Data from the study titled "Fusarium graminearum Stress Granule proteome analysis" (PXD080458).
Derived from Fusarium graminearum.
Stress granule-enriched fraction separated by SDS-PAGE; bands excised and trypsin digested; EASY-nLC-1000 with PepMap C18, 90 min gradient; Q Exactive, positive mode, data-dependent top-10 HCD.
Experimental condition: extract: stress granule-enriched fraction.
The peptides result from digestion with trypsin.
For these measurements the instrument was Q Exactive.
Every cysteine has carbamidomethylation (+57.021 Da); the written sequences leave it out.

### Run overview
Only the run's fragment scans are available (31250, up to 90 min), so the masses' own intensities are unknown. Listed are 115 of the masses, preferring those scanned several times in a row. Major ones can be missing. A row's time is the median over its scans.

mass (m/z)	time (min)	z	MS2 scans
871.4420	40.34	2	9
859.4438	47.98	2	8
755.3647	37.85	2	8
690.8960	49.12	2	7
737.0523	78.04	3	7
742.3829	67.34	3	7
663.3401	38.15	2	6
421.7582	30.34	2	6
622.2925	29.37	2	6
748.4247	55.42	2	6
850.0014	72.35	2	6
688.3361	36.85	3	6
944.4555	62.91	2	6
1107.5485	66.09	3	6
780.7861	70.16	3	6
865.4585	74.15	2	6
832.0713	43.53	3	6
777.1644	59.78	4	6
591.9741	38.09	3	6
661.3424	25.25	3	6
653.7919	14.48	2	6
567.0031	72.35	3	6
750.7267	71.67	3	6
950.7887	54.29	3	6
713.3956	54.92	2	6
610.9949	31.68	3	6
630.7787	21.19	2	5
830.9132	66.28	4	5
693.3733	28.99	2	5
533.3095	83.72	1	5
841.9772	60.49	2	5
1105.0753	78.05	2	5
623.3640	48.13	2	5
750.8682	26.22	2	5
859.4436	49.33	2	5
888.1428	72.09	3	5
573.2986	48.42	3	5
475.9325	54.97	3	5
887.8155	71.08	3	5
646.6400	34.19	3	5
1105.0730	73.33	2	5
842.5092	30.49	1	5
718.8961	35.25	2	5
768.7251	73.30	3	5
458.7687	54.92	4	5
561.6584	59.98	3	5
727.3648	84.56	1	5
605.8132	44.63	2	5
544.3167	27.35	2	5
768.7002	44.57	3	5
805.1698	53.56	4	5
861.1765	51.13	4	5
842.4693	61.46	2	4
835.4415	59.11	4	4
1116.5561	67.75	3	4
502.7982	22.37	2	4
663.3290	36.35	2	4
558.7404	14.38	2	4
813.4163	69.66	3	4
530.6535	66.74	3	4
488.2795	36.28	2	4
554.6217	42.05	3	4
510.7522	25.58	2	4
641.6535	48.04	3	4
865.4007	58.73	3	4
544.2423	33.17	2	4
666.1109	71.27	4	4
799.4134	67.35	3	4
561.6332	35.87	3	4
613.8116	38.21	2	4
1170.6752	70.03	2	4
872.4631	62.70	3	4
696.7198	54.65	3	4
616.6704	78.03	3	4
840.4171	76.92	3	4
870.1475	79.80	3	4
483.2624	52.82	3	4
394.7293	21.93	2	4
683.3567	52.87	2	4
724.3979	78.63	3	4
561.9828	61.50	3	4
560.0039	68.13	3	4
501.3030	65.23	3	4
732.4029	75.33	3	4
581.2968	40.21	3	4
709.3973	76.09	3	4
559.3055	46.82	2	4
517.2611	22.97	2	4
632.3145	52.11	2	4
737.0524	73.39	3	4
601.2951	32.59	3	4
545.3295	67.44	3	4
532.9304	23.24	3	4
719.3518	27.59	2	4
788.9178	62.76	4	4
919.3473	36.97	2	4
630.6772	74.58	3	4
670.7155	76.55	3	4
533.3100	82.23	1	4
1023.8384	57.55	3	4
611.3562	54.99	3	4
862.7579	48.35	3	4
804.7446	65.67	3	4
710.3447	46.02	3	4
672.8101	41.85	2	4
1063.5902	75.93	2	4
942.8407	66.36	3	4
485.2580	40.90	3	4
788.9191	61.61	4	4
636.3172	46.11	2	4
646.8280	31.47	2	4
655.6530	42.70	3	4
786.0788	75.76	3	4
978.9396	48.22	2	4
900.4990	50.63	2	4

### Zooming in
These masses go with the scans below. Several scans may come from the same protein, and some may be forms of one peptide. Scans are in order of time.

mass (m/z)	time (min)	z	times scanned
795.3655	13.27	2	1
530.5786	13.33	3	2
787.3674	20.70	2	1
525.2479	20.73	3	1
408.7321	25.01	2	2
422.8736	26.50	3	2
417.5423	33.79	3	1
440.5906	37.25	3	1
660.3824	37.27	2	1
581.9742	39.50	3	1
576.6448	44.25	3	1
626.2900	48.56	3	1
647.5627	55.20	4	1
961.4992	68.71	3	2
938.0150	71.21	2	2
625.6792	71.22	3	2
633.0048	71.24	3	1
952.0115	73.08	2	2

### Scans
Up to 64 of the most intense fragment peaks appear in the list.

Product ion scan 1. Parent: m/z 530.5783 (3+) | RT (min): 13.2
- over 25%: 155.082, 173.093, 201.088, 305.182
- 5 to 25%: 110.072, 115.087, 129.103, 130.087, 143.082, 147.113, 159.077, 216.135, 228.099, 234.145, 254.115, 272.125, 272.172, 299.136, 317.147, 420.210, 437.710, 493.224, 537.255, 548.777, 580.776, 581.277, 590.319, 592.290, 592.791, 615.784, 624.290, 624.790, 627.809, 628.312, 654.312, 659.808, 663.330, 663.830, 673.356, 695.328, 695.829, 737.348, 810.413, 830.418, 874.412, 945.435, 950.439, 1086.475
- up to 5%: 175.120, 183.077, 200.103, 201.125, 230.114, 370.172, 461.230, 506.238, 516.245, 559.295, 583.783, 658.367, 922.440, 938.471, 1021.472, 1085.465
Peak labels: 147.113: y1 +K; 234.145: y2 +S; 305.182: y3 +A; 420.210: y4 +D; 590.319: y6 +GL; 737.348: y7 +M[+15.9949]; 874.412: y8 +H; 437.710: y8^2; 537.255: y10^2 +AQ; 580.776: y11^2 +S; 624.290: y12^2 +S; 659.808: y13^2 +A; 695.328: y14^2 +A; 201.088: b2 +AE; 272.125: b3 +A; 129.103: y1-H2O; 130.087: y1-NH3; 216.135: y2-H2O; 673.356: y7-CH4SO; 810.413: y8-CH4SO; 938.471: y9-CH4SO; 493.224: y9-NH3^2; 548.777: y11-CH4SO^2; 592.290: y12-CH4SO^2; 627.809: y13-CH4SO^2; 663.330: y14-CH4SO^2; 183.077: b2-H2O; 254.115: b3-H2O; 173.093: a2; 115.087: int(AA-CO); 143.082: int(AA); 159.077: int(AS); 200.103: int(AQ); 230.114: int(AAS); 317.147: int(AASS); 110.072: immonium H; 581.277: y11^2 13C; 592.791: y12-CH4SO^2 13C; 624.790: y12^2 13C; 628.312: y13-CH4SO^2 13C; 663.830: y14-CH4SO^2 13C; 695.829: y14^2 13C
Candidate sequences:
1) AEAASSAQHM[+15.9949]GLDASK - 0.99
From: Branched-chain-amino-acid aminotransferase (FUG_LOCUS187972, A0A2H3FCL3, Gibberella zeae)

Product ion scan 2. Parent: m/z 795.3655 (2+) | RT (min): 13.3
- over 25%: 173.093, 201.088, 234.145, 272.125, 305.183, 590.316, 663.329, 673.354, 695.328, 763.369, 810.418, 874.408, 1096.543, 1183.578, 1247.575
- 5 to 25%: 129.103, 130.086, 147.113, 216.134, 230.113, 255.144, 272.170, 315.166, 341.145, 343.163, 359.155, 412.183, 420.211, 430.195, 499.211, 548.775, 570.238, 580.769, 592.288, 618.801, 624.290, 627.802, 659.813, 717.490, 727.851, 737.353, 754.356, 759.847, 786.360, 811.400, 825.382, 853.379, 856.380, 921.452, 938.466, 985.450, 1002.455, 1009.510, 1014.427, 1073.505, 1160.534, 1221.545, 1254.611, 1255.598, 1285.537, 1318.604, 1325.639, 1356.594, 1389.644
Same neutral mass as scan 1, in a different charge state and at about the same time. Recurring here: that scan's y4, y6, y7, y8, y11^2, y12^2, y13^2 and y14^2.
Peak labels: 147.113: y1 +K; 234.145: y2 +S; 305.183: y3 +A; 420.211: y4 +D; 590.316: y6 +GL; 737.353: y7 +M[+15.9949]; 874.408: y8 +H; 1073.505: y10 +AQ; 1160.534: y11 +S; 580.769: y11^2; 1247.575: y12 +S; 624.290: y12^2; 1318.604: y13 +A; 659.813: y13^2; 1389.644: y14 +A; 695.328: y14^2; 759.847: y15^2 +E; 201.088: b2 +AE; 272.125: b3 +A; 343.163: b4 +A; 430.195: b5 +S; 853.379: b9; 1285.537: b13; 1356.594: b14 +A; 129.103: y1-H2O; 130.086: y1-NH3; 216.134: y2-H2O; 673.354: y7-CH4SO; 810.418: y8-CH4SO; 938.466: y9-CH4SO; 985.450: y9-NH3; 1009.510: y10-CH4SO; 1096.543: y11-CH4SO; 548.775: y11-CH4SO^2; 1183.578: y12-CH4SO; 592.288: y12-CH4SO^2; 1254.611: y13-CH4SO; 1325.639: y14-CH4SO; 663.329: y14-CH4SO^2; 727.851: y15-CH4SO^2; 412.183: b5-H2O; 499.211: b6-H2O; 1221.545: b13-CH4SO; 173.093: a2; 315.166: a4; 825.382: a9; 763.369: parent-CH4SO^2; 786.360: parent-H2O^2; 230.113: int(AAS); 359.155: int(EAAS)
Candidate sequences:
1) AEAASSAQHM[+15.9949]GLDASK - 0.99
From: Branched-chain-amino-acid aminotransferase (FUG_LOCUS187972, A0A2H3FCL3, Gibberella zeae)

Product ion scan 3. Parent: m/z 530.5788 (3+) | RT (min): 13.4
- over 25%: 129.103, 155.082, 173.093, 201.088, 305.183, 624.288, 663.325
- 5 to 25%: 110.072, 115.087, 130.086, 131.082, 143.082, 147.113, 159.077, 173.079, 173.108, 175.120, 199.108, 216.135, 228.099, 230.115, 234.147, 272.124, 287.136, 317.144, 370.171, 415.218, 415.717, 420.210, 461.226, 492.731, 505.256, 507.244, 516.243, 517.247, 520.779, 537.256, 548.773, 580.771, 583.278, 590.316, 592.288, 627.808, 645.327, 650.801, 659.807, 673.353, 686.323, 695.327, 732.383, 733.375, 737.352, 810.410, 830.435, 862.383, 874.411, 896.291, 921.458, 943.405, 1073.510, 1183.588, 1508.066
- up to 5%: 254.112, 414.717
Same precursor as scan 1 and at about the same time. Shared peaks include scan 1's y6, y7, y8, y10^2, y11^2, y12^2, y13^2 and y14^2.
Peak labels: 147.113: y1 +K; 234.147: y2 +S; 305.183: y3 +A; 420.210: y4 +D; 590.316: y6 +GL; 737.352: y7 +M[+15.9949]; 874.411: y8 +H; 1073.510: y10 +AQ; 537.256: y10^2; 580.771: y11^2 +S; 624.288: y12^2 +S; 659.807: y13^2 +A; 695.327: y14^2 +A; 201.088: b2 +AE; 272.124: b3 +A; 129.103: y1-H2O; 130.086: y1-NH3; 216.135: y2-H2O; 673.353: y7-CH4SO; 810.410: y8-CH4SO; 492.731: y9-H2O^2; 505.256: y10-CH4SO^2; 548.773: y11-CH4SO^2; 592.288: y12-CH4SO^2; 627.808: y13-CH4SO^2; 650.801: y13-H2O^2; 663.325: y14-CH4SO^2; 686.323: y14-H2O^2; 254.112: b3-H2O; 173.093: a2; 115.087: int(AA-CO); 131.082: int(AS-CO); 143.082: int(AA); 159.077: int(AS); 230.115: int(AAS); 287.136: int(SAQ); 317.144: int(AASS); 110.072: immonium H
Candidate sequences:
1) AEAASSAQHM[+15.9949]GLDASK - 0.99
From: Branched-chain-amino-acid aminotransferase (FUG_LOCUS187972, A0A2H3FCL3, Gibberella zeae)

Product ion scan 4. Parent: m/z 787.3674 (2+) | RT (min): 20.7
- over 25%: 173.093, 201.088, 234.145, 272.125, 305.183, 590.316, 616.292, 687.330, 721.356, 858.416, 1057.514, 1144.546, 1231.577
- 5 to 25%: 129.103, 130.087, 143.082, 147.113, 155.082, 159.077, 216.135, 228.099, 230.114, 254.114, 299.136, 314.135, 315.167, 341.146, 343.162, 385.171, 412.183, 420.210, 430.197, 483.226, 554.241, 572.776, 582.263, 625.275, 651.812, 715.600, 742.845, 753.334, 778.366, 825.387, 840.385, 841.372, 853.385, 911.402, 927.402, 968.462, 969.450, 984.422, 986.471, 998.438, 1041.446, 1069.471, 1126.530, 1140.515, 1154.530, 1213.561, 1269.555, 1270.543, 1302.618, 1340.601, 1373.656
Against scan 1, this peptide measures about 15.99 Da lighter. The peaks in common include that scan's b2, b3, y1, y2, y3, y4 and y6. Shifted by that mass, divided by the ion's charge: scan 1's y7 to 721.356, y8 to 858.416, y11^2 to 572.776, y12^2 to 616.292, y13^2 to 651.812.
Peak labels: 147.113: y1 +K; 234.145: y2 +S; 305.183: y3 +A; 420.210: y4 +D; 590.316: y6 +GL; 721.356: y7 +M; 858.416: y8 +H; 986.471: y9 +Q; 1057.514: y10 +A; 1144.546: y11 +S; 572.776: y11^2; 1231.577: y12 +S; 616.292: y12^2; 1302.618: y13 +A; 651.812: y13^2; 1373.656: y14 +A; 687.330: y14^2; 201.088: b2 +AE; 272.125: b3 +A; 343.162: b4 +A; 430.197: b5 +S; 853.385: b9; 984.422: b10 +M; 1041.446: b11 +G; 1154.530: b12 +L; 1269.555: b13 +D; 1340.601: b14 +A; 129.103: y1-H2O; 130.087: y1-NH3; 216.135: y2-H2O; 968.462: y9-H2O; 969.450: y9-NH3; 1126.530: y11-H2O; 1213.561: y12-H2O; 742.845: y15-H2O^2; 254.114: b3-H2O; 412.183: b5-H2O; 173.093: a2; 315.167: a4; 825.387: a9; 778.366: parent-H2O^2; 143.082: int(AA); 159.077: int(AS); 230.114: int(AAS)
Candidate sequences:
1) AEAASSAQHMGLDASK - 0.99
From: Branched-chain-amino-acid aminotransferase (FUG_LOCUS187972, A0A2H3FCL3, Gibberella zeae)

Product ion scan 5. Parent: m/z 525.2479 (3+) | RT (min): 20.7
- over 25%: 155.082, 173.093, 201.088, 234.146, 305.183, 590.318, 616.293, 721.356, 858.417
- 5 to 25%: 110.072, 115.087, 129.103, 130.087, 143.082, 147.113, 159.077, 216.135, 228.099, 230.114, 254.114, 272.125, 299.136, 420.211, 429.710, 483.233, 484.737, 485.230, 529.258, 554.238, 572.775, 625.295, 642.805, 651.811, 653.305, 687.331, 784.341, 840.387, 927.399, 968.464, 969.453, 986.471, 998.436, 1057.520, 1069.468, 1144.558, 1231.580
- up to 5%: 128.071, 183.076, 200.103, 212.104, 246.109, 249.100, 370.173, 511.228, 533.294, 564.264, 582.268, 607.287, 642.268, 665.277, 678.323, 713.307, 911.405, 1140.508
The same neutral mass as scan 4, at another charge and at about the same time. Recurring here: scan 4's y8, y9, y10, y11^2, y12, y12^2, y13^2 and y14^2.
Peak labels: 147.113: y1 +K; 234.146: y2 +S; 305.183: y3 +A; 420.211: y4 +D; 533.294: y5 +L; 590.318: y6 +G; 721.356: y7 +M; 858.417: y8 +H; 429.710: y8^2; 986.471: y9 +Q; 1057.520: y10 +A; 529.258: y10^2; 572.775: y11^2 +S; 1231.580: y12 +S; 616.293: y12^2; 651.811: y13^2 +A; 687.331: y14^2 +A; 201.088: b2 +AE; 272.125: b3 +A; 129.103: y1-H2O; 130.087: y1-NH3; 216.135: y2-H2O; 968.464: y9-H2O; 969.453: y9-NH3; 484.737: y9-H2O^2; 485.230: y9-NH3^2; 564.264: y11-NH3^2; 607.287: y12-H2O^2; 642.805: y13-H2O^2; 678.323: y14-H2O^2; 183.076: b2-H2O; 254.114: b3-H2O; 173.093: a2; 115.087: int(AA-CO); 143.082: int(AA); 159.077: int(AS); 200.103: int(AQ); 212.104: int(AAS-H2O); 228.099: int(ASS-H2O); 230.114: int(AAS); 246.109: int(ASS); 110.072: immonium H
Candidate sequences:
1) AEAASSAQHMGLDASK - 0.99
From: Branched-chain-amino-acid aminotransferase (FUG_LOCUS187972, A0A2H3FCL3, Gibberella zeae)

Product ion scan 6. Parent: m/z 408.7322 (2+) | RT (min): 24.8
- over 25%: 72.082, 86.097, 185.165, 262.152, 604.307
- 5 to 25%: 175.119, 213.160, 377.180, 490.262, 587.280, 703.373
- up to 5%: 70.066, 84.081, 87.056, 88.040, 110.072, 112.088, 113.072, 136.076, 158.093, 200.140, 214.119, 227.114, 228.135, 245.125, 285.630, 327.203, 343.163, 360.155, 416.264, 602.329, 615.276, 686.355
Peak labels: 175.119: y1 +R; 262.152: y2 +S; 377.180: y3 +D; 490.262: y4 +L; 604.307: y5 +N; 703.373: y6 +V; 213.160: b2 +LV; 327.203: b3 +N; 158.093: y1-NH3; 245.125: y2-NH3; 360.155: y3-NH3; 587.280: y5-NH3; 185.165: a2; 200.140: int(NL-CO); 214.119: int(VN); 228.135: int(NL); 343.163: int(NLD); 72.082: immonium V; 86.097: immonium L/I; 87.056: immonium N; 88.040: immonium D; 112.088: immonium R-NH3
Candidate sequences:
1) LVNLDSR - 0.99
From: Branched-chain-amino-acid aminotransferase (FUG_LOCUS187972, A0A2H3FCL3, Gibberella zeae)

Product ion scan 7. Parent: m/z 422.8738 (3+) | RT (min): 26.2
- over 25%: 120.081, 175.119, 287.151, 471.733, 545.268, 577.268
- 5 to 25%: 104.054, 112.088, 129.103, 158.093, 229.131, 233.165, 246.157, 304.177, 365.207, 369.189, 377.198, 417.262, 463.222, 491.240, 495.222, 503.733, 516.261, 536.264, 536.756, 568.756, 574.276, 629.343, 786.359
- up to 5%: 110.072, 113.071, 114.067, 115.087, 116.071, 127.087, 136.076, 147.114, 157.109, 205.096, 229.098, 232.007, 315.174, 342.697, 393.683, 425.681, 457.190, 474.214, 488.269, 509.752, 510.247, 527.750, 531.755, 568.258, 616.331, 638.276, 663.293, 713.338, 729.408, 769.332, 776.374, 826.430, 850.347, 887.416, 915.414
Peak labels: 175.119: y1 +R; 246.157: y2 +A; 377.198: y3 +M; 491.240: y4 +N; 638.276: y5 +M[+15.9949]; 850.347: y7 +PD; 425.681: y7^2; 503.733: y8^2 +R; 577.268: y9^2 +F; 417.262: b3 +LFR; 629.343: b5 +PD; 315.174: b5^2; 776.374: b6 +M[+15.9949]; 157.109: y1-H2O; 158.093: y1-NH3; 229.131: y2-NH3; 474.214: y4-NH3; 574.276: y5-CH4SO; 786.359: y7-CH4SO; 393.683: y7-CH4SO^2; 471.733: y8-CH4SO^2; 495.222: y8-NH3^2; 545.268: y9-CH4SO^2; 568.258: y9-H2O^2; 568.756: y9-NH3^2; 233.165: a2; 304.177: int(FR); 369.189: int(RPD); 516.261: int(FRPD); 104.054: immonium M; 112.088: immonium R-NH3; 120.081: immonium F
Candidate sequences:
1) LFRPDM[+15.9949]NMAR - 0.99
From: Branched-chain-amino-acid aminotransferase (FUG_LOCUS187972, A0A2H3FCL3, Gibberella zeae)

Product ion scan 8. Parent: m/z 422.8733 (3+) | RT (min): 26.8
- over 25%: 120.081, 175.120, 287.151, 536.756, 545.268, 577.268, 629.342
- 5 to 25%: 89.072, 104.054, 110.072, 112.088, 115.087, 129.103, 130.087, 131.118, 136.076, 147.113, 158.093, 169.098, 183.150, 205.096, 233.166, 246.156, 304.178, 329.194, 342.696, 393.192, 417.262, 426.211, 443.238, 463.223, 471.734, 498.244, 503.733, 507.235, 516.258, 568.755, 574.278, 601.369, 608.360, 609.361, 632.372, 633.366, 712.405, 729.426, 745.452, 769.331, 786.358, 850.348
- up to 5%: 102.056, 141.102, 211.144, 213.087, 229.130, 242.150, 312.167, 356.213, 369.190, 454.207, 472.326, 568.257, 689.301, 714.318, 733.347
The same precursor as scan 7. A modification may sit on another residue here, which would move the fragments between the two sites. The peaks in common include scan 7's b3, b5, y1, y2, y8^2 and y9^2.
Peak labels: 175.120: y1 +R; 246.156: y2 +A; 393.192: y3 +M[+15.9949]; 507.235: y4 +N; 503.733: y8^2; 577.268: y9^2 +F; 417.262: b3 +LFR; 629.342: b5 +PD; 158.093: y1-NH3; 229.130: y2-NH3; 329.194: y3-CH4SO; 443.238: y4-CH4SO; 574.278: y5-CH4SO; 689.301: y6-CH4SO; 786.358: y7-CH4SO; 471.734: y8-CH4SO^2; 545.268: y9-CH4SO^2; 568.257: y9-H2O^2; 568.755: y9-NH3^2; 233.166: a2; 369.190: int(RPD); 516.258: int(FRPD); 104.054: immonium M; 112.088: immonium R-NH3; 120.081: immonium F
Candidate sequences:
1) LFRPDMNM[+15.9949]AR - 0.98
From: Branched-chain-amino-acid aminotransferase (FUG_LOCUS187972, A0A2H3FCL3, Gibberella zeae)

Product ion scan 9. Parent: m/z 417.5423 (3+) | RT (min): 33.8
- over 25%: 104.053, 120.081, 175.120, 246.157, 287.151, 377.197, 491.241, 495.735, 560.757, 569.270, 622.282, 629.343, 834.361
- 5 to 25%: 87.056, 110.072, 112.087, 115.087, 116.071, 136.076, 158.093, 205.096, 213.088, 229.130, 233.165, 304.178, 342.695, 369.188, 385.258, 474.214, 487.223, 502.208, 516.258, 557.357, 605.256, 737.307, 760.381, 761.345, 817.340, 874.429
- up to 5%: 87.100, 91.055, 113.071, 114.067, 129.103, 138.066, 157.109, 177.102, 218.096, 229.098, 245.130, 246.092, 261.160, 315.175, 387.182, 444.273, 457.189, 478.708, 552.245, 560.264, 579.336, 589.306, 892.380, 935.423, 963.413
Relative to scan 8, the neutral mass is about 15.99 Da lighter. Shared peaks include scan 8's b5, y1 and y2. Shifted by that mass, divided by the ion's charge: scan 8's y3 to 377.197, y4 to 491.241, y8^2 to 495.735, y9^2 to 569.270.
Peak labels: 175.120: y1 +R; 246.157: y2 +A; 377.197: y3 +M; 491.241: y4 +N; 622.282: y5 +M; 737.307: y6 +D; 834.361: y7 +P; 495.735: y8^2 +R; 569.270: y9^2 +F; 261.160: b2 +LF; 629.343: b5 +RPD; 315.175: b5^2; 760.381: b6 +M; 874.429: b7 +N; 157.109: y1-H2O; 158.093: y1-NH3; 229.130: y2-NH3; 474.214: y4-NH3; 605.256: y5-NH3; 817.340: y7-NH3; 487.223: y8-NH3^2; 560.264: y9-H2O^2; 560.757: y9-NH3^2; 233.165: a2; 213.088: int(PD); 218.096: int(MN-CO); 246.092: int(MN); 304.178: int(FR); 369.188: int(RPD); 516.258: int(FRPD); 87.056: immonium N; 104.053: immonium M; 112.087: immonium R-NH3; 120.081: immonium F
Candidate sequences:
1) LFRPDMNMAR - 0.99
From: Branched-chain-amino-acid aminotransferase (FUG_LOCUS187972, A0A2H3FCL3, Gibberella zeae)

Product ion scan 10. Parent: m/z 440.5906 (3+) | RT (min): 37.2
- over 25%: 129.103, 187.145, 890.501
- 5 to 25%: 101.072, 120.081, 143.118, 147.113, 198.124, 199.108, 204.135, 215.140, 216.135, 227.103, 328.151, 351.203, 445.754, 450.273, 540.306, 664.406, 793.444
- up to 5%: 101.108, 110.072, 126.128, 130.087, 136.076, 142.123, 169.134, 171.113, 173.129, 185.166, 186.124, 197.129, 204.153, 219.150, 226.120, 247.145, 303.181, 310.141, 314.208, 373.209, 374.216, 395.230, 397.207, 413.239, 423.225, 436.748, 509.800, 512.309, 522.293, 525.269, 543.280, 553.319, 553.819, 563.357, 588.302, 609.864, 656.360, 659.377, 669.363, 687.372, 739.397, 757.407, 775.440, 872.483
Peak labels: 147.113: y1 +K; 204.135: y2 +G; 351.203: y3 +F; 450.273: y4 +V; 563.357: y5 +L; 664.406: y6 +T; 793.444: y7 +E; 890.501: y8 +P; 445.754: y8^2; 509.800: y9^2 +K; 553.319: y10^2 +S; 609.864: y11^2 +L; 215.140: b2 +TL; 656.360: b6; 757.407: b7 +T; 129.103: y1-H2O; 130.087: y1-NH3; 186.124: y2-H2O; 775.440: y7-H2O; 872.483: y8-H2O; 436.748: y8-H2O^2; 197.129: b2-H2O; 413.239: b4-NH3; 739.397: b7-H2O; 187.145: a2; 198.124: int(SK-H2O); 199.108: int(PE-CO); 216.135: int(SK); 219.150: int(VF-CO); 227.103: int(PE); 247.145: int(VF); 310.141: int(PET-H2O); 314.208: int(TLV); 328.151: int(PET); 540.306: int(PETLV); 687.372: int(PETLVF); 101.108: immonium K; 120.081: immonium F; 553.819: y10^2 13C
Candidate sequences:
1) TLSKPETLVFGK - 0.99
From: Branched-chain-amino-acid aminotransferase (FUG_LOCUS187972, A0A2H3FCL3, Gibberella zeae)

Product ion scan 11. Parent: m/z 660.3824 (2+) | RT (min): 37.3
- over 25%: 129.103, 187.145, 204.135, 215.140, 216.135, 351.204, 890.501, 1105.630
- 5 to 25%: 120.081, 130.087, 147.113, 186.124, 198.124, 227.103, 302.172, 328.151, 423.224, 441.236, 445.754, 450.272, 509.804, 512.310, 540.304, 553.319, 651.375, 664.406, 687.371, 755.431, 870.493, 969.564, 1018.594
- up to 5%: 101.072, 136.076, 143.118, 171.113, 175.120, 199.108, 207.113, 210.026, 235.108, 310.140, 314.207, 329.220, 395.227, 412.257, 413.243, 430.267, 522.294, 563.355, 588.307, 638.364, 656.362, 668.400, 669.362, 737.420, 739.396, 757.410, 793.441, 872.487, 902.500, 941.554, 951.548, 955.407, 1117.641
Same neutral mass as scan 10, at another charge and at about the same time. Recurring here: scan 10's y4, y5, y6, y7, y8, y8^2, y9^2 and y10^2.
Peak labels: 147.113: y1 +K; 204.135: y2 +G; 351.204: y3 +F; 450.272: y4 +V; 563.355: y5 +L; 664.406: y6 +T; 793.441: y7 +E; 890.501: y8 +P; 445.754: y8^2; 1018.594: y9 +K; 509.804: y9^2; 1105.630: y10 +S; 553.319: y10^2; 215.140: b2 +TL; 302.172: b3 +S; 430.267: b4 +K; 656.362: b6 +PE; 757.410: b7 +T; 870.493: b8 +L; 969.564: b9 +V; 129.103: y1-H2O; 130.087: y1-NH3; 186.124: y2-H2O; 872.487: y8-H2O; 412.257: b4-H2O; 413.243: b4-NH3; 739.396: b7-H2O; 951.548: b9-H2O; 187.145: a2; 651.375: parent-H2O^2; 198.124: int(SK-H2O); 199.108: int(PE-CO); 216.135: int(SK); 227.103: int(PE); 310.140: int(PET-H2O); 314.207: int(TLV); 328.151: int(PET); 329.220: int(LSK); 441.236: int(PETL); 540.304: int(PETLV); 687.371: int(PETLVF); 120.081: immonium F
Candidate sequences:
1) TLSKPETLVFGK - 0.99
From: Branched-chain-amino-acid aminotransferase (FUG_LOCUS187972, A0A2H3FCL3, Gibberella zeae)

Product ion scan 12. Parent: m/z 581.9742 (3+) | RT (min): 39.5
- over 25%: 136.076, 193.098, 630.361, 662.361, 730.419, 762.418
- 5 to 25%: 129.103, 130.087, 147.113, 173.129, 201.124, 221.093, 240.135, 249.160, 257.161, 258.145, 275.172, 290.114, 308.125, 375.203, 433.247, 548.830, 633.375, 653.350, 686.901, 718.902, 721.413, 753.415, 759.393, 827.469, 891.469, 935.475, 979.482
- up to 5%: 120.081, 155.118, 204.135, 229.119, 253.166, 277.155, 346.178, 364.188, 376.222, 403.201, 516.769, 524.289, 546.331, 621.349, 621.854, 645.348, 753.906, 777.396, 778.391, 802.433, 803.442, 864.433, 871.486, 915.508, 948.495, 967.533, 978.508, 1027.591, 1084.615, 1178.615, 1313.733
Peak labels: 147.113: y1 +K; 275.172: y2 +Q; 376.222: y3 +T; 433.247: y4 +G; 546.331: y5 +I; 891.469: y8 +PTM[+15.9949]; 524.289: y9^2 +R; 662.361: y11^2 +YL; 718.902: y12^2 +L; 762.418: y13^2 +S; 221.093: b2 +GY; 308.125: b3 +S; 129.103: y1-H2O; 130.087: y1-NH3; 257.161: y2-H2O; 258.145: y2-NH3; 827.469: y8-CH4SO; 630.361: y11-CH4SO^2; 653.350: y11-H2O^2; 686.901: y12-CH4SO^2; 730.419: y13-CH4SO^2; 753.415: y13-H2O^2; 753.906: y13-NH3^2; 290.114: b3-H2O; 403.201: b4-H2O; 193.098: a2; 173.129: int(SL-CO); 201.124: int(SL); 249.160: int(LY-CO); 277.155: int(LY); 346.178: int(YSL-H2O); 364.188: int(YSL); 136.076: immonium Y
Candidate sequences:
1) GYSLYLRPTM[+15.9949]IGTQK - 0.99
From: Branched-chain-amino-acid aminotransferase (FUG_LOCUS187972, A0A2H3FCL3, Gibberella zeae)

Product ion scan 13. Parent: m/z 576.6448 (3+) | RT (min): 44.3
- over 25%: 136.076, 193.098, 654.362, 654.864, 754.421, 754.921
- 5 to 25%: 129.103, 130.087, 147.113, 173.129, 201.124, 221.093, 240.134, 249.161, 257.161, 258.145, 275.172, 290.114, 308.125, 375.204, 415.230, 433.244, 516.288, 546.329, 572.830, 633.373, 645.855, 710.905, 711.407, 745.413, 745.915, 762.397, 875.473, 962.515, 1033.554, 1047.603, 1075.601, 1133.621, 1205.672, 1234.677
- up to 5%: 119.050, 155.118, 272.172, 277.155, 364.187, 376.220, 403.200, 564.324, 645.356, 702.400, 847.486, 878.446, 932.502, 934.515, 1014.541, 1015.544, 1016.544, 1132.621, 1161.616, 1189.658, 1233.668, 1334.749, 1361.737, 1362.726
Relative to scan 12, this peptide measures about 15.99 Da lighter. Recurring here: scan 12's b2, b3, y1, y2, y3, y4 and y5. Moved by the same mass, divided by the ion's charge: that scan's y8 to 875.473, y9^2 to 516.288, y11^2 to 654.362, y12^2 to 710.905, y13^2 to 754.421.
Peak labels: 147.113: y1 +K; 275.172: y2 +Q; 376.220: y3 +T; 433.244: y4 +G; 546.329: y5 +I; 875.473: y8 +PTM; 516.288: y9^2 +R; 572.830: y10^2 +L; 654.362: y11^2 +Y; 710.905: y12^2 +L; 754.421: y13^2 +S; 221.093: b2 +GY; 308.125: b3 +S; 129.103: y1-H2O; 130.087: y1-NH3; 257.161: y2-H2O; 258.145: y2-NH3; 415.230: y4-H2O; 1014.541: y9-NH3; 645.356: y11-H2O^2; 645.855: y11-NH3^2; 745.413: y13-H2O^2; 290.114: b3-H2O; 403.200: b4-H2O; 932.502: b8-H2O; 1033.554: b9-H2O; 193.098: a2; 173.129: int(SL-CO); 201.124: int(SL); 249.161: int(LY-CO); 277.155: int(LY); 364.187: int(YSL); 136.076: immonium Y; 654.864: y11^2 13C; 711.407: y12^2 13C; 745.915: y13-H2O^2 13C; 754.921: y13^2 13C
Candidate sequences:
1) GYSLYLRPTMIGTQK - 0.99
From: Branched-chain-amino-acid aminotransferase (FUG_LOCUS187972, A0A2H3FCL3, Gibberella zeae)

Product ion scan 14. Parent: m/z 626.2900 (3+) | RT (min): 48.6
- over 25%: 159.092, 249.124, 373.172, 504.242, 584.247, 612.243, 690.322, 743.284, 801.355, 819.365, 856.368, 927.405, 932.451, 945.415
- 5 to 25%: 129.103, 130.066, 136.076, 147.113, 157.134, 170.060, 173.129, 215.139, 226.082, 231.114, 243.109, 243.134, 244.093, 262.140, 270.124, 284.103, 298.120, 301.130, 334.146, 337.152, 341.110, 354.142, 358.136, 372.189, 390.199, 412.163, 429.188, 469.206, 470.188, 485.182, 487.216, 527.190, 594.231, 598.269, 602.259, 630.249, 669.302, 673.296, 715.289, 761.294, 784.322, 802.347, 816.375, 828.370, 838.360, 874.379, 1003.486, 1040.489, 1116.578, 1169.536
Peak labels: 147.113: y1 +K; 262.140: y2 +D; 390.199: y3 +Q; 504.242: y4 +N; 690.322: y5 +W; 819.365: y6 +E; 932.451: y7 +I; 1003.486: y8 +A; 1116.578: y9 +L; 630.249: b5; 761.294: b6 +M; 874.379: b7 +L; 945.415: b8 +A; 129.103: y1-H2O; 372.189: y3-H2O; 373.172: y3-NH3; 487.216: y4-NH3; 673.296: y5-NH3; 337.152: y5-NH3^2; 801.355: y6-H2O; 612.243: b5-H2O; 743.284: b6-H2O; 856.368: b7-H2O; 927.405: b8-H2O; 1040.489: b9-H2O; 1169.536: b10-H2O; 249.124: a2; 602.259: a5; 215.139: int(IE-CO); 243.109: int(NQ); 243.134: int(IE); 244.093: int(QD); 301.130: int(WN); 354.142: int(TDH); 358.136: int(NQD); 429.188: int(WNQ); 485.182: int(TDHM); 159.092: immonium W
Candidate sequences:
1) EFTDHMLAIEWNQDK - 0.99
From: Branched-chain-amino-acid aminotransferase (FUG_LOCUS187972, A0A2H3FCL3, Gibberella zeae)

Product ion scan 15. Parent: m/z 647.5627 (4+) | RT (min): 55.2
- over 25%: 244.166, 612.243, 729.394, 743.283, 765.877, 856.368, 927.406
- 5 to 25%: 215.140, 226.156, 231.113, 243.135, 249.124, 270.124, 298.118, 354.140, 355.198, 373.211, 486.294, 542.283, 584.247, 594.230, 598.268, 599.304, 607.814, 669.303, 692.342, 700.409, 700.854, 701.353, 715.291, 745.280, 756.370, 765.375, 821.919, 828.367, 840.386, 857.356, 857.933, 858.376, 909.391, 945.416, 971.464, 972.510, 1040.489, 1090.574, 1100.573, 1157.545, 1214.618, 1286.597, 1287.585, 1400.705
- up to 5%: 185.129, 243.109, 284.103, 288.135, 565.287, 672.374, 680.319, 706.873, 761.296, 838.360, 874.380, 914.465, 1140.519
Compared with scan 14, this peptide measures about 710.37 Da heavier. Shared peaks include scan 14's b6, b7 and b8. Moved by the same mass: scan 14's y2 to 972.510 (y8 here), y3 to 1100.573 (y9 here), y4 to 1214.618 (y10 here), y5 to 1400.705 (y11 here).
Peak labels: 244.166: y2 +PK; 373.211: y3 +E; 486.294: y4 +L; 672.374: y5 +W; 729.394: y6 +G; 972.510: y8 +DK; 1100.573: y9 +Q; 1214.618: y10 +N; 607.814: y10^2; 1400.705: y11 +W; 700.854: y11^2; 765.375: y12^2 +E; 821.919: y13^2 +I; 761.296: b6; 874.380: b7 +L; 945.416: b8 +A; 226.156: y2-H2O; 355.198: y3-H2O; 542.283: y9-NH3^2; 599.304: y10-NH3^2; 692.342: y11-NH3^2; 756.370: y12-H2O^2; 612.243: b5-H2O; 743.283: b6-H2O; 856.368: b7-H2O; 927.406: b8-H2O; 1040.489: b9-H2O; 249.124: a2; 185.129: int(LA); 215.140: int(IE-CO); 243.109: int(NQ); 243.135: int(IE); 354.140: int(TDH); 701.353: y11^2 13C; 765.877: y12^2 13C
Candidate sequences:
1) EFTDHMLAIEWNQDKGWLEPK - 0.99
From: Branched-chain-amino-acid aminotransferase (FUG_LOCUS187972, A0A2H3FCL3, Gibberella zeae)

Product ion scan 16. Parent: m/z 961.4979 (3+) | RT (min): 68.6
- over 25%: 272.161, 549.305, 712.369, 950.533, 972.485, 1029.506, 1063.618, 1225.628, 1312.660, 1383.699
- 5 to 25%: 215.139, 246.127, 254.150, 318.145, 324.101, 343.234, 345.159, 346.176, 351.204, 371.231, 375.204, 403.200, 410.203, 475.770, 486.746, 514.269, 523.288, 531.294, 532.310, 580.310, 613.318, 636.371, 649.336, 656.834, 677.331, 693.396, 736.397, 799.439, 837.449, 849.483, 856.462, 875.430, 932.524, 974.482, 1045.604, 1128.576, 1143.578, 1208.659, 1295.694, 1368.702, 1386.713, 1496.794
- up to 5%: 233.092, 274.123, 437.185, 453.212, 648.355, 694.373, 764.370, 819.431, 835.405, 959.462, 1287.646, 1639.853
Peak labels: 351.204: y3 +GFK; 549.305: y5 +PT; 712.369: y6 +Y; 875.430: y7 +Y; 972.485: y8 +P; 486.746: y8^2; 1029.506: y9 +G; 1128.576: y10 +V; 1225.628: y11 +P; 613.318: y11^2; 1312.660: y12 +S; 656.834: y12^2; 1383.699: y13 +A; 1496.794: y14 +I; 215.139: b2 +TL; 272.161: b3 +G; 371.231: b4 +V; 837.449: b10; 950.533: b11 +L; 1063.618: b12 +L; 1386.713: b14 +YC; 531.294: y5-H2O; 254.150: b3-H2O; 819.431: b10-H2O; 932.524: b11-H2O; 1045.604: b12-H2O; 1368.702: b14-H2O; 1639.853: b17-H2O; 343.234: a4; 246.127: int(CI-CO); 274.123: int(CI); 318.145: int(GPY); 324.101: int(YC); 345.159: int(CIA); 403.200: int(PTGF); 410.203: int(PPGSA); 437.185: int(LYC); 514.269: int(PVGPY); 523.288: int(PPGSAL); 677.331: int(PVGPYY)
Candidate sequences:
1) TLGVGPPGSALLYCIASPVGPYYPTGFK - 0.99
From: Branched-chain-amino-acid aminotransferase (FUG_LOCUS187972, A0A2H3FCL3, Gibberella zeae)

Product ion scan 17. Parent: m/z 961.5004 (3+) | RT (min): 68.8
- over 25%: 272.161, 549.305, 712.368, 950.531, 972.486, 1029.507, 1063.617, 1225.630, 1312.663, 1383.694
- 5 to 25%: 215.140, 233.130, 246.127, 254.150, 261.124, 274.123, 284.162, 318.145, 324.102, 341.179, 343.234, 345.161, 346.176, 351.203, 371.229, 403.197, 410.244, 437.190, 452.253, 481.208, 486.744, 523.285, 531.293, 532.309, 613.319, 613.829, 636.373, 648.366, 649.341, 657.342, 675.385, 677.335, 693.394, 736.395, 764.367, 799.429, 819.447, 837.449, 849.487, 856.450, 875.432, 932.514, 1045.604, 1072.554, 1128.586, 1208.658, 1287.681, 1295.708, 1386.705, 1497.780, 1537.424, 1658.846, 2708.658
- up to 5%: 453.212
Same precursor as scan 16 and at about the same time. Shared peaks include that scan's y8, y8^2, y9, y10, y11, y11^2, y12 and y13.
Peak labels: 351.203: y3 +GFK; 452.253: y4 +T; 549.305: y5 +P; 712.368: y6 +Y; 875.432: y7 +Y; 972.486: y8 +P; 486.744: y8^2; 1029.507: y9 +G; 1128.586: y10 +V; 1225.630: y11 +P; 613.319: y11^2; 1312.663: y12 +S; 1383.694: y13 +A; 215.140: b2 +TL; 272.161: b3 +G; 371.229: b4 +V; 837.449: b10; 950.531: b11 +L; 1063.617: b12 +L; 1386.705: b14 +YC; 531.293: y5-H2O; 254.150: b3-H2O; 410.244: b5-H2O; 932.514: b11-H2O; 1045.604: b12-H2O; 343.234: a4; 233.130: int(PY-CO); 246.127: int(CI-CO); 261.124: int(PY); 274.123: int(CI); 284.162: int(SPV); 318.145: int(GPY); 324.102: int(YC); 345.161: int(CIA); 403.197: int(PTGF); 481.208: int(GPYY); 523.285: int(PPGSAL); 677.335: int(PVGPYY)
Candidate sequences:
1) TLGVGPPGSALLYCIASPVGPYYPTGFK - 0.99
From: Branched-chain-amino-acid aminotransferase (FUG_LOCUS187972, A0A2H3FCL3, Gibberella zeae)

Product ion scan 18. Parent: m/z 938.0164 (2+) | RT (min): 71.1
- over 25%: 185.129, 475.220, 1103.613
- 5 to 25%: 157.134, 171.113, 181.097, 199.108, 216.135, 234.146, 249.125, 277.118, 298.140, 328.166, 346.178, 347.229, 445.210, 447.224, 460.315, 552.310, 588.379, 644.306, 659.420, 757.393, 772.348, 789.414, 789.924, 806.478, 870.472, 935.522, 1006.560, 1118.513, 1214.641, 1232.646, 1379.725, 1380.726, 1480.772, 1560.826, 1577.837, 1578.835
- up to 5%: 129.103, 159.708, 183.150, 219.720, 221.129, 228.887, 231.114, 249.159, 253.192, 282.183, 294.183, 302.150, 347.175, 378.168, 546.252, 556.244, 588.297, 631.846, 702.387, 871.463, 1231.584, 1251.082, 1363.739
Peak labels: 234.146: y2 +SK; 347.229: y3 +I; 460.315: y4 +L; 588.379: y5 +Q; 806.478: y7 +FA; 935.522: y8 +E; 1006.560: y9 +A; 1103.613: y10 +P; 552.310: y10^2; 1232.646: y11 +E; 1379.725: y12 +F; 1480.772: y13 +T; 1577.837: y14 +P; 789.414: y14^2; 185.129: b2 +IA; 129.103: y1-H2O; 216.135: y2-H2O; 1214.641: y11-H2O; 157.134: a2; 171.113: int(PT-CO); 181.097: int(PT-H2O); 199.108: int(PT); 221.129: int(TF-CO); 231.114: int(TF-H2O); 249.125: int(TF); 277.118: int(FE); 282.183: int(ALP); 298.140: int(EPA); 328.166: int(PTF-H2O); 346.178: int(PTF); 347.175: int(FAQ); 378.168: int(TFE); 445.210: int(FEPA); 475.220: int(PTFE); 644.306: int(PAEFAQ); 1380.726: y12 13C; 1578.835: y14 13C
Candidate sequences:
1) IALPTFEPAEFAQLISK - 0.99
From: Branched-chain-amino-acid aminotransferase (FUG_LOCUS187972, A0A2H3FCL3, Gibberella zeae)

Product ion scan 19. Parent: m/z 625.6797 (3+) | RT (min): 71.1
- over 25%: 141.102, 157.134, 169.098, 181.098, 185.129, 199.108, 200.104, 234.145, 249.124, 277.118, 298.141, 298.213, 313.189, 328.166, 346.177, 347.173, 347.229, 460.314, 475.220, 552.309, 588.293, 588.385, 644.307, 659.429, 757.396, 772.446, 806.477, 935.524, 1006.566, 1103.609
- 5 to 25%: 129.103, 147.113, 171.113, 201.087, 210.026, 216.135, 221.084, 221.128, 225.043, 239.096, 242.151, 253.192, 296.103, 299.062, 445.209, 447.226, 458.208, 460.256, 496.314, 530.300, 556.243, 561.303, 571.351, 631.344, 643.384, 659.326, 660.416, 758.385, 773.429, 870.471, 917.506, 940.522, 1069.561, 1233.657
Same neutral mass as scan 18, in a different charge state and at about the same time. Shared peaks include that scan's y2, y3, y4, y7, y8, y9, y10 and y10^2.
Peak labels: 147.113: y1 +K; 234.145: y2 +S; 347.229: y3 +I; 460.314: y4 +L; 806.477: y7 +FAQ; 935.524: y8 +E; 1006.566: y9 +A; 1103.609: y10 +P; 552.309: y10^2; 185.129: b2 +IA; 298.213: b3 +L; 496.314: b5 +PT; 643.384: b6 +F; 940.522: b9 +EPA; 1069.561: b10 +E; 129.103: y1-H2O; 216.135: y2-H2O; 571.351: y5-NH3; 917.506: y8-H2O; 157.134: a2; 298.141: int(EPA); 313.189: int(AQL); 328.166: int(PTF-H2O); 346.177: int(PTF); 347.173: int(FAQ); 445.209: int(FEPA); 460.256: int(FAQL); 475.220: int(PTFE); 644.307: int(PAEFAQ)
Candidate sequences:
1) IALPTFEPAEFAQLISK - 0.99
From: Branched-chain-amino-acid aminotransferase (FUG_LOCUS187972, A0A2H3FCL3, Gibberella zeae)

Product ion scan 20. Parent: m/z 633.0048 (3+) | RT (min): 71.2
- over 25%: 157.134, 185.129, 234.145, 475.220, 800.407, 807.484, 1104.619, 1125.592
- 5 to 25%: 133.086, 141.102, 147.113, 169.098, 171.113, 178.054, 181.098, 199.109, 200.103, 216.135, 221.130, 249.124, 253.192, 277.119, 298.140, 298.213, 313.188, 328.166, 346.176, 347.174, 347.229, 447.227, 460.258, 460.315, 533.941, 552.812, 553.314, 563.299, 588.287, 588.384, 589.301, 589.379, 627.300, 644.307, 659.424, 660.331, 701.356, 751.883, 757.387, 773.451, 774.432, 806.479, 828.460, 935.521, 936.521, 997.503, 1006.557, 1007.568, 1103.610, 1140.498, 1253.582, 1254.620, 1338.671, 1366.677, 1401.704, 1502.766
Peak labels: nothing assigned
Candidate sequences: unknown

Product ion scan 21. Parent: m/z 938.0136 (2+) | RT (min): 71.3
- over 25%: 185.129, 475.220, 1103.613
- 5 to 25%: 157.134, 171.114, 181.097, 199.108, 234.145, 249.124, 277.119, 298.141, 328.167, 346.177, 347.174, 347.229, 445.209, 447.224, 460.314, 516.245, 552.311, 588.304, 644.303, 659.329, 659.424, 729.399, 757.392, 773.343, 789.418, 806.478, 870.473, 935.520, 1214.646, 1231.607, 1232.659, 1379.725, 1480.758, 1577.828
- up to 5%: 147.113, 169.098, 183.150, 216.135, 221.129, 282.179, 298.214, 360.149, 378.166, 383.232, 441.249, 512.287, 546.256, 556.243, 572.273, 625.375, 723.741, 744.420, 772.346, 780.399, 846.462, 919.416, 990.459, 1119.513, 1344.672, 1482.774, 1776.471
Same neutral mass as scan 19, in a different charge state and at about the same time. The peaks in common include scan 19's y1, y2, y3, y4, y7, y8, y10 and y10^2.
Peak labels: 147.113: y1 +K; 234.145: y2 +S; 347.229: y3 +I; 460.314: y4 +L; 806.478: y7 +FAQ; 935.520: y8 +E; 1103.613: y10 +PA; 552.311: y10^2; 1232.659: y11 +E; 1379.725: y12 +F; 1480.758: y13 +T; 1577.828: y14 +P; 789.418: y14^2; 185.129: b2 +IA; 298.214: b3 +L; 216.135: y2-H2O; 1214.646: y11-H2O; 625.375: b6-H2O; 157.134: a2; 169.098: int(PA); 171.114: int(PT-CO); 181.097: int(PT-H2O); 199.108: int(PT); 221.129: int(TF-CO); 249.124: int(TF); 277.119: int(FE); 298.141: int(EPA); 328.167: int(PTF-H2O); 346.177: int(PTF); 347.174: int(FAQ); 378.166: int(TFE); 383.232: int(ALPT); 445.209: int(FEPA); 475.220: int(PTFE); 516.245: int(PAEFA); 572.273: int(PTFEP); 644.303: int(PAEFAQ)
Candidate sequences:
1) IALPTFEPAEFAQLISK - 0.99
From: Branched-chain-amino-acid aminotransferase (FUG_LOCUS187972, A0A2H3FCL3, Gibberella zeae)

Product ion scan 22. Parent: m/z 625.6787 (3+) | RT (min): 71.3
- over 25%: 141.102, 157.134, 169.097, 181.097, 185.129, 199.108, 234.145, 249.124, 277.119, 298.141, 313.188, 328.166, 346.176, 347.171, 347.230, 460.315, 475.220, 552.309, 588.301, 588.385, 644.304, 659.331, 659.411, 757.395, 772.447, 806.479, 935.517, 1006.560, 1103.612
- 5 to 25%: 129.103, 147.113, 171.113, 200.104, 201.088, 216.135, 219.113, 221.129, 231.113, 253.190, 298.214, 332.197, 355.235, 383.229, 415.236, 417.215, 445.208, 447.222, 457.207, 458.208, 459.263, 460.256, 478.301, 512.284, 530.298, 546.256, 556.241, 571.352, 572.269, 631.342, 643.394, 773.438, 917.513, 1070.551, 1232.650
Same neutral mass as scan 21, in a different charge state and at about the same time. Recurring here: scan 21's y2, y3, y4, y7, y8, y10, y10^2 and y11.
Peak labels: 147.113: y1 +K; 234.145: y2 +S; 347.230: y3 +I; 460.315: y4 +L; 659.411: y6 +AQ; 806.479: y7 +F; 935.517: y8 +E; 1006.560: y9 +A; 1103.612: y10 +P; 552.309: y10^2; 1232.650: y11 +E; 185.129: b2 +IA; 298.214: b3 +L; 129.103: y1-H2O; 216.135: y2-H2O; 571.352: y5-NH3; 917.513: y8-H2O; 459.263: y8-H2O^2; 478.301: b5-H2O; 157.134: a2; 141.102: int(PA-CO); 169.097: int(PA); 171.113: int(PT-CO); 181.097: int(PT-H2O); 199.108: int(PT); 200.104: int(AQ); 201.088: int(AE); 219.113: int(FA); 221.129: int(TF-CO); 231.113: int(TF-H2O); 249.124: int(TF); 277.119: int(FE); 298.141: int(EPA); 313.188: int(AQL); 328.166: int(PTF-H2O); 346.176: int(PTF); 347.171: int(FAQ); 355.235: int(QLI); 383.229: int(ALPT); 445.208: int(FEPA); 460.256: int(FAQL); 475.220: int(PTFE); 572.269: int(PTFEP); 644.304: int(PAEFAQ)
Candidate sequences:
1) IALPTFEPAEFAQLISK - 0.99
From: Branched-chain-amino-acid aminotransferase (FUG_LOCUS187972, A0A2H3FCL3, Gibberella zeae)

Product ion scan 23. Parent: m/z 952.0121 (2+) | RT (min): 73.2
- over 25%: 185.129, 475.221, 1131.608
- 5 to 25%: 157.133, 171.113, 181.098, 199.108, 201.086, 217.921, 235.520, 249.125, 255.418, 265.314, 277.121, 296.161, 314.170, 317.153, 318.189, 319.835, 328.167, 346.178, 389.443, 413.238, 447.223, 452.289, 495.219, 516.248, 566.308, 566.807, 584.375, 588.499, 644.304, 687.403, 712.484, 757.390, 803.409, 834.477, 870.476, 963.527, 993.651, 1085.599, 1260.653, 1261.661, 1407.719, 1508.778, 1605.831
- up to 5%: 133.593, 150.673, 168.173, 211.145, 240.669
Compared with scan 18, the neutral mass is about 27.99 Da heavier. Shared peaks include scan 18's b2. Moved by the same mass, divided by the ion's charge: that scan's y7 to 834.477, y8 to 963.527, y10 to 1131.608, y10^2 to 566.308, y11 to 1260.653.
Peak labels: 687.403: y6; 834.477: y7 +F; 963.527: y8 +E; 1131.608: y10 +PA; 566.308: y10^2; 1260.653: y11 +E; 1407.719: y12 +F; 1508.778: y13 +T; 1605.831: y14 +P; 803.409: y14^2; 185.129: b2 +IA; 157.133: a2; 171.113: int(PT-CO); 181.098: int(PT-H2O); 199.108: int(PT); 201.086: int(AE); 211.145: int(LP); 249.125: int(TF); 277.121: int(FE); 328.167: int(PTF-H2O); 346.178: int(PTF); 475.221: int(PTFE); 516.248: int(PAEFA); 644.304: int(PAEFAQ); 1261.661: y11 13C
Candidate sequences:
1) IALPTFEPAEFAQLIS[+27.9949]K - 0.85
2) something unlisted - 0.15
From: Branched-chain-amino-acid aminotransferase (FUG_LOCUS187972, A0A2H3FCL3, Gibberella zeae)

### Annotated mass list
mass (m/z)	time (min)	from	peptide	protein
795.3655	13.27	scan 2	AEAASSAQHM[+15.9949]GLDASK	Branched-chain-amino-acid aminotransferase (A0A2H3FCL3)
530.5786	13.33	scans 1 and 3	AEAASSAQHM[+15.9949]GLDASK	Branched-chain-amino-acid aminotransferase (A0A2H3FCL3)
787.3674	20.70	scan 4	AEAASSAQHMGLDASK	Branched-chain-amino-acid aminotransferase (A0A2H3FCL3)
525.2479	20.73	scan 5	AEAASSAQHMGLDASK	Branched-chain-amino-acid aminotransferase (A0A2H3FCL3)
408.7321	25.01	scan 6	LVNLDSR	Branched-chain-amino-acid aminotransferase (A0A2H3FCL3)
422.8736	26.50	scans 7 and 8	LFRPDM[+15.9949]NMAR	Branched-chain-amino-acid aminotransferase (A0A2H3FCL3)
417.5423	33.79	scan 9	LFRPDMNMAR	Branched-chain-amino-acid aminotransferase (A0A2H3FCL3)
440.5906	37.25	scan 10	TLSKPETLVFGK	Branched-chain-amino-acid aminotransferase (A0A2H3FCL3)
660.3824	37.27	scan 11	TLSKPETLVFGK	Branched-chain-amino-acid aminotransferase (A0A2H3FCL3)
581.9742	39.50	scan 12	GYSLYLRPTM[+15.9949]IGTQK	Branched-chain-amino-acid aminotransferase (A0A2H3FCL3)
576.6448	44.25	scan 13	GYSLYLRPTMIGTQK	Branched-chain-amino-acid aminotransferase (A0A2H3FCL3)
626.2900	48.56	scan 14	EFTDHMLAIEWNQDK	Branched-chain-amino-acid aminotransferase (A0A2H3FCL3)
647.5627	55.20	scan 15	EFTDHMLAIEWNQDKGWLEPK	Branched-chain-amino-acid aminotransferase (A0A2H3FCL3)
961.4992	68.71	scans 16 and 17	TLGVGPPGSALLYCIASPVGPYYPTGFK	Branched-chain-amino-acid aminotransferase (A0A2H3FCL3)
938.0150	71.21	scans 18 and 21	IALPTFEPAEFAQLISK	Branched-chain-amino-acid aminotransferase (A0A2H3FCL3)
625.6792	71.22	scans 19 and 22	IALPTFEPAEFAQLISK	Branched-chain-amino-acid aminotransferase (A0A2H3FCL3)
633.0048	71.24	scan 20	unassigned	-
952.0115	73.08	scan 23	IALPTFEPAEFAQLIS[+27.9949]K	Branched-chain-amino-acid aminotransferase (A0A2H3FCL3)

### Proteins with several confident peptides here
- Scans 1, 2, 3, 4, 5, 6, 7, 8, 9, 10, 11, 12, 13, 14, 15, 16, 17, 18, 19, 21, 22 and 23: 9 peptides of Branched-chain-amino-acid aminotransferase (FUG_LOCUS187972, A0A2H3FCL3, Gibberella zeae). These scans cover residues 32-47, 58-90, 128-137, 145-168 and 175-217 of its 408 residues.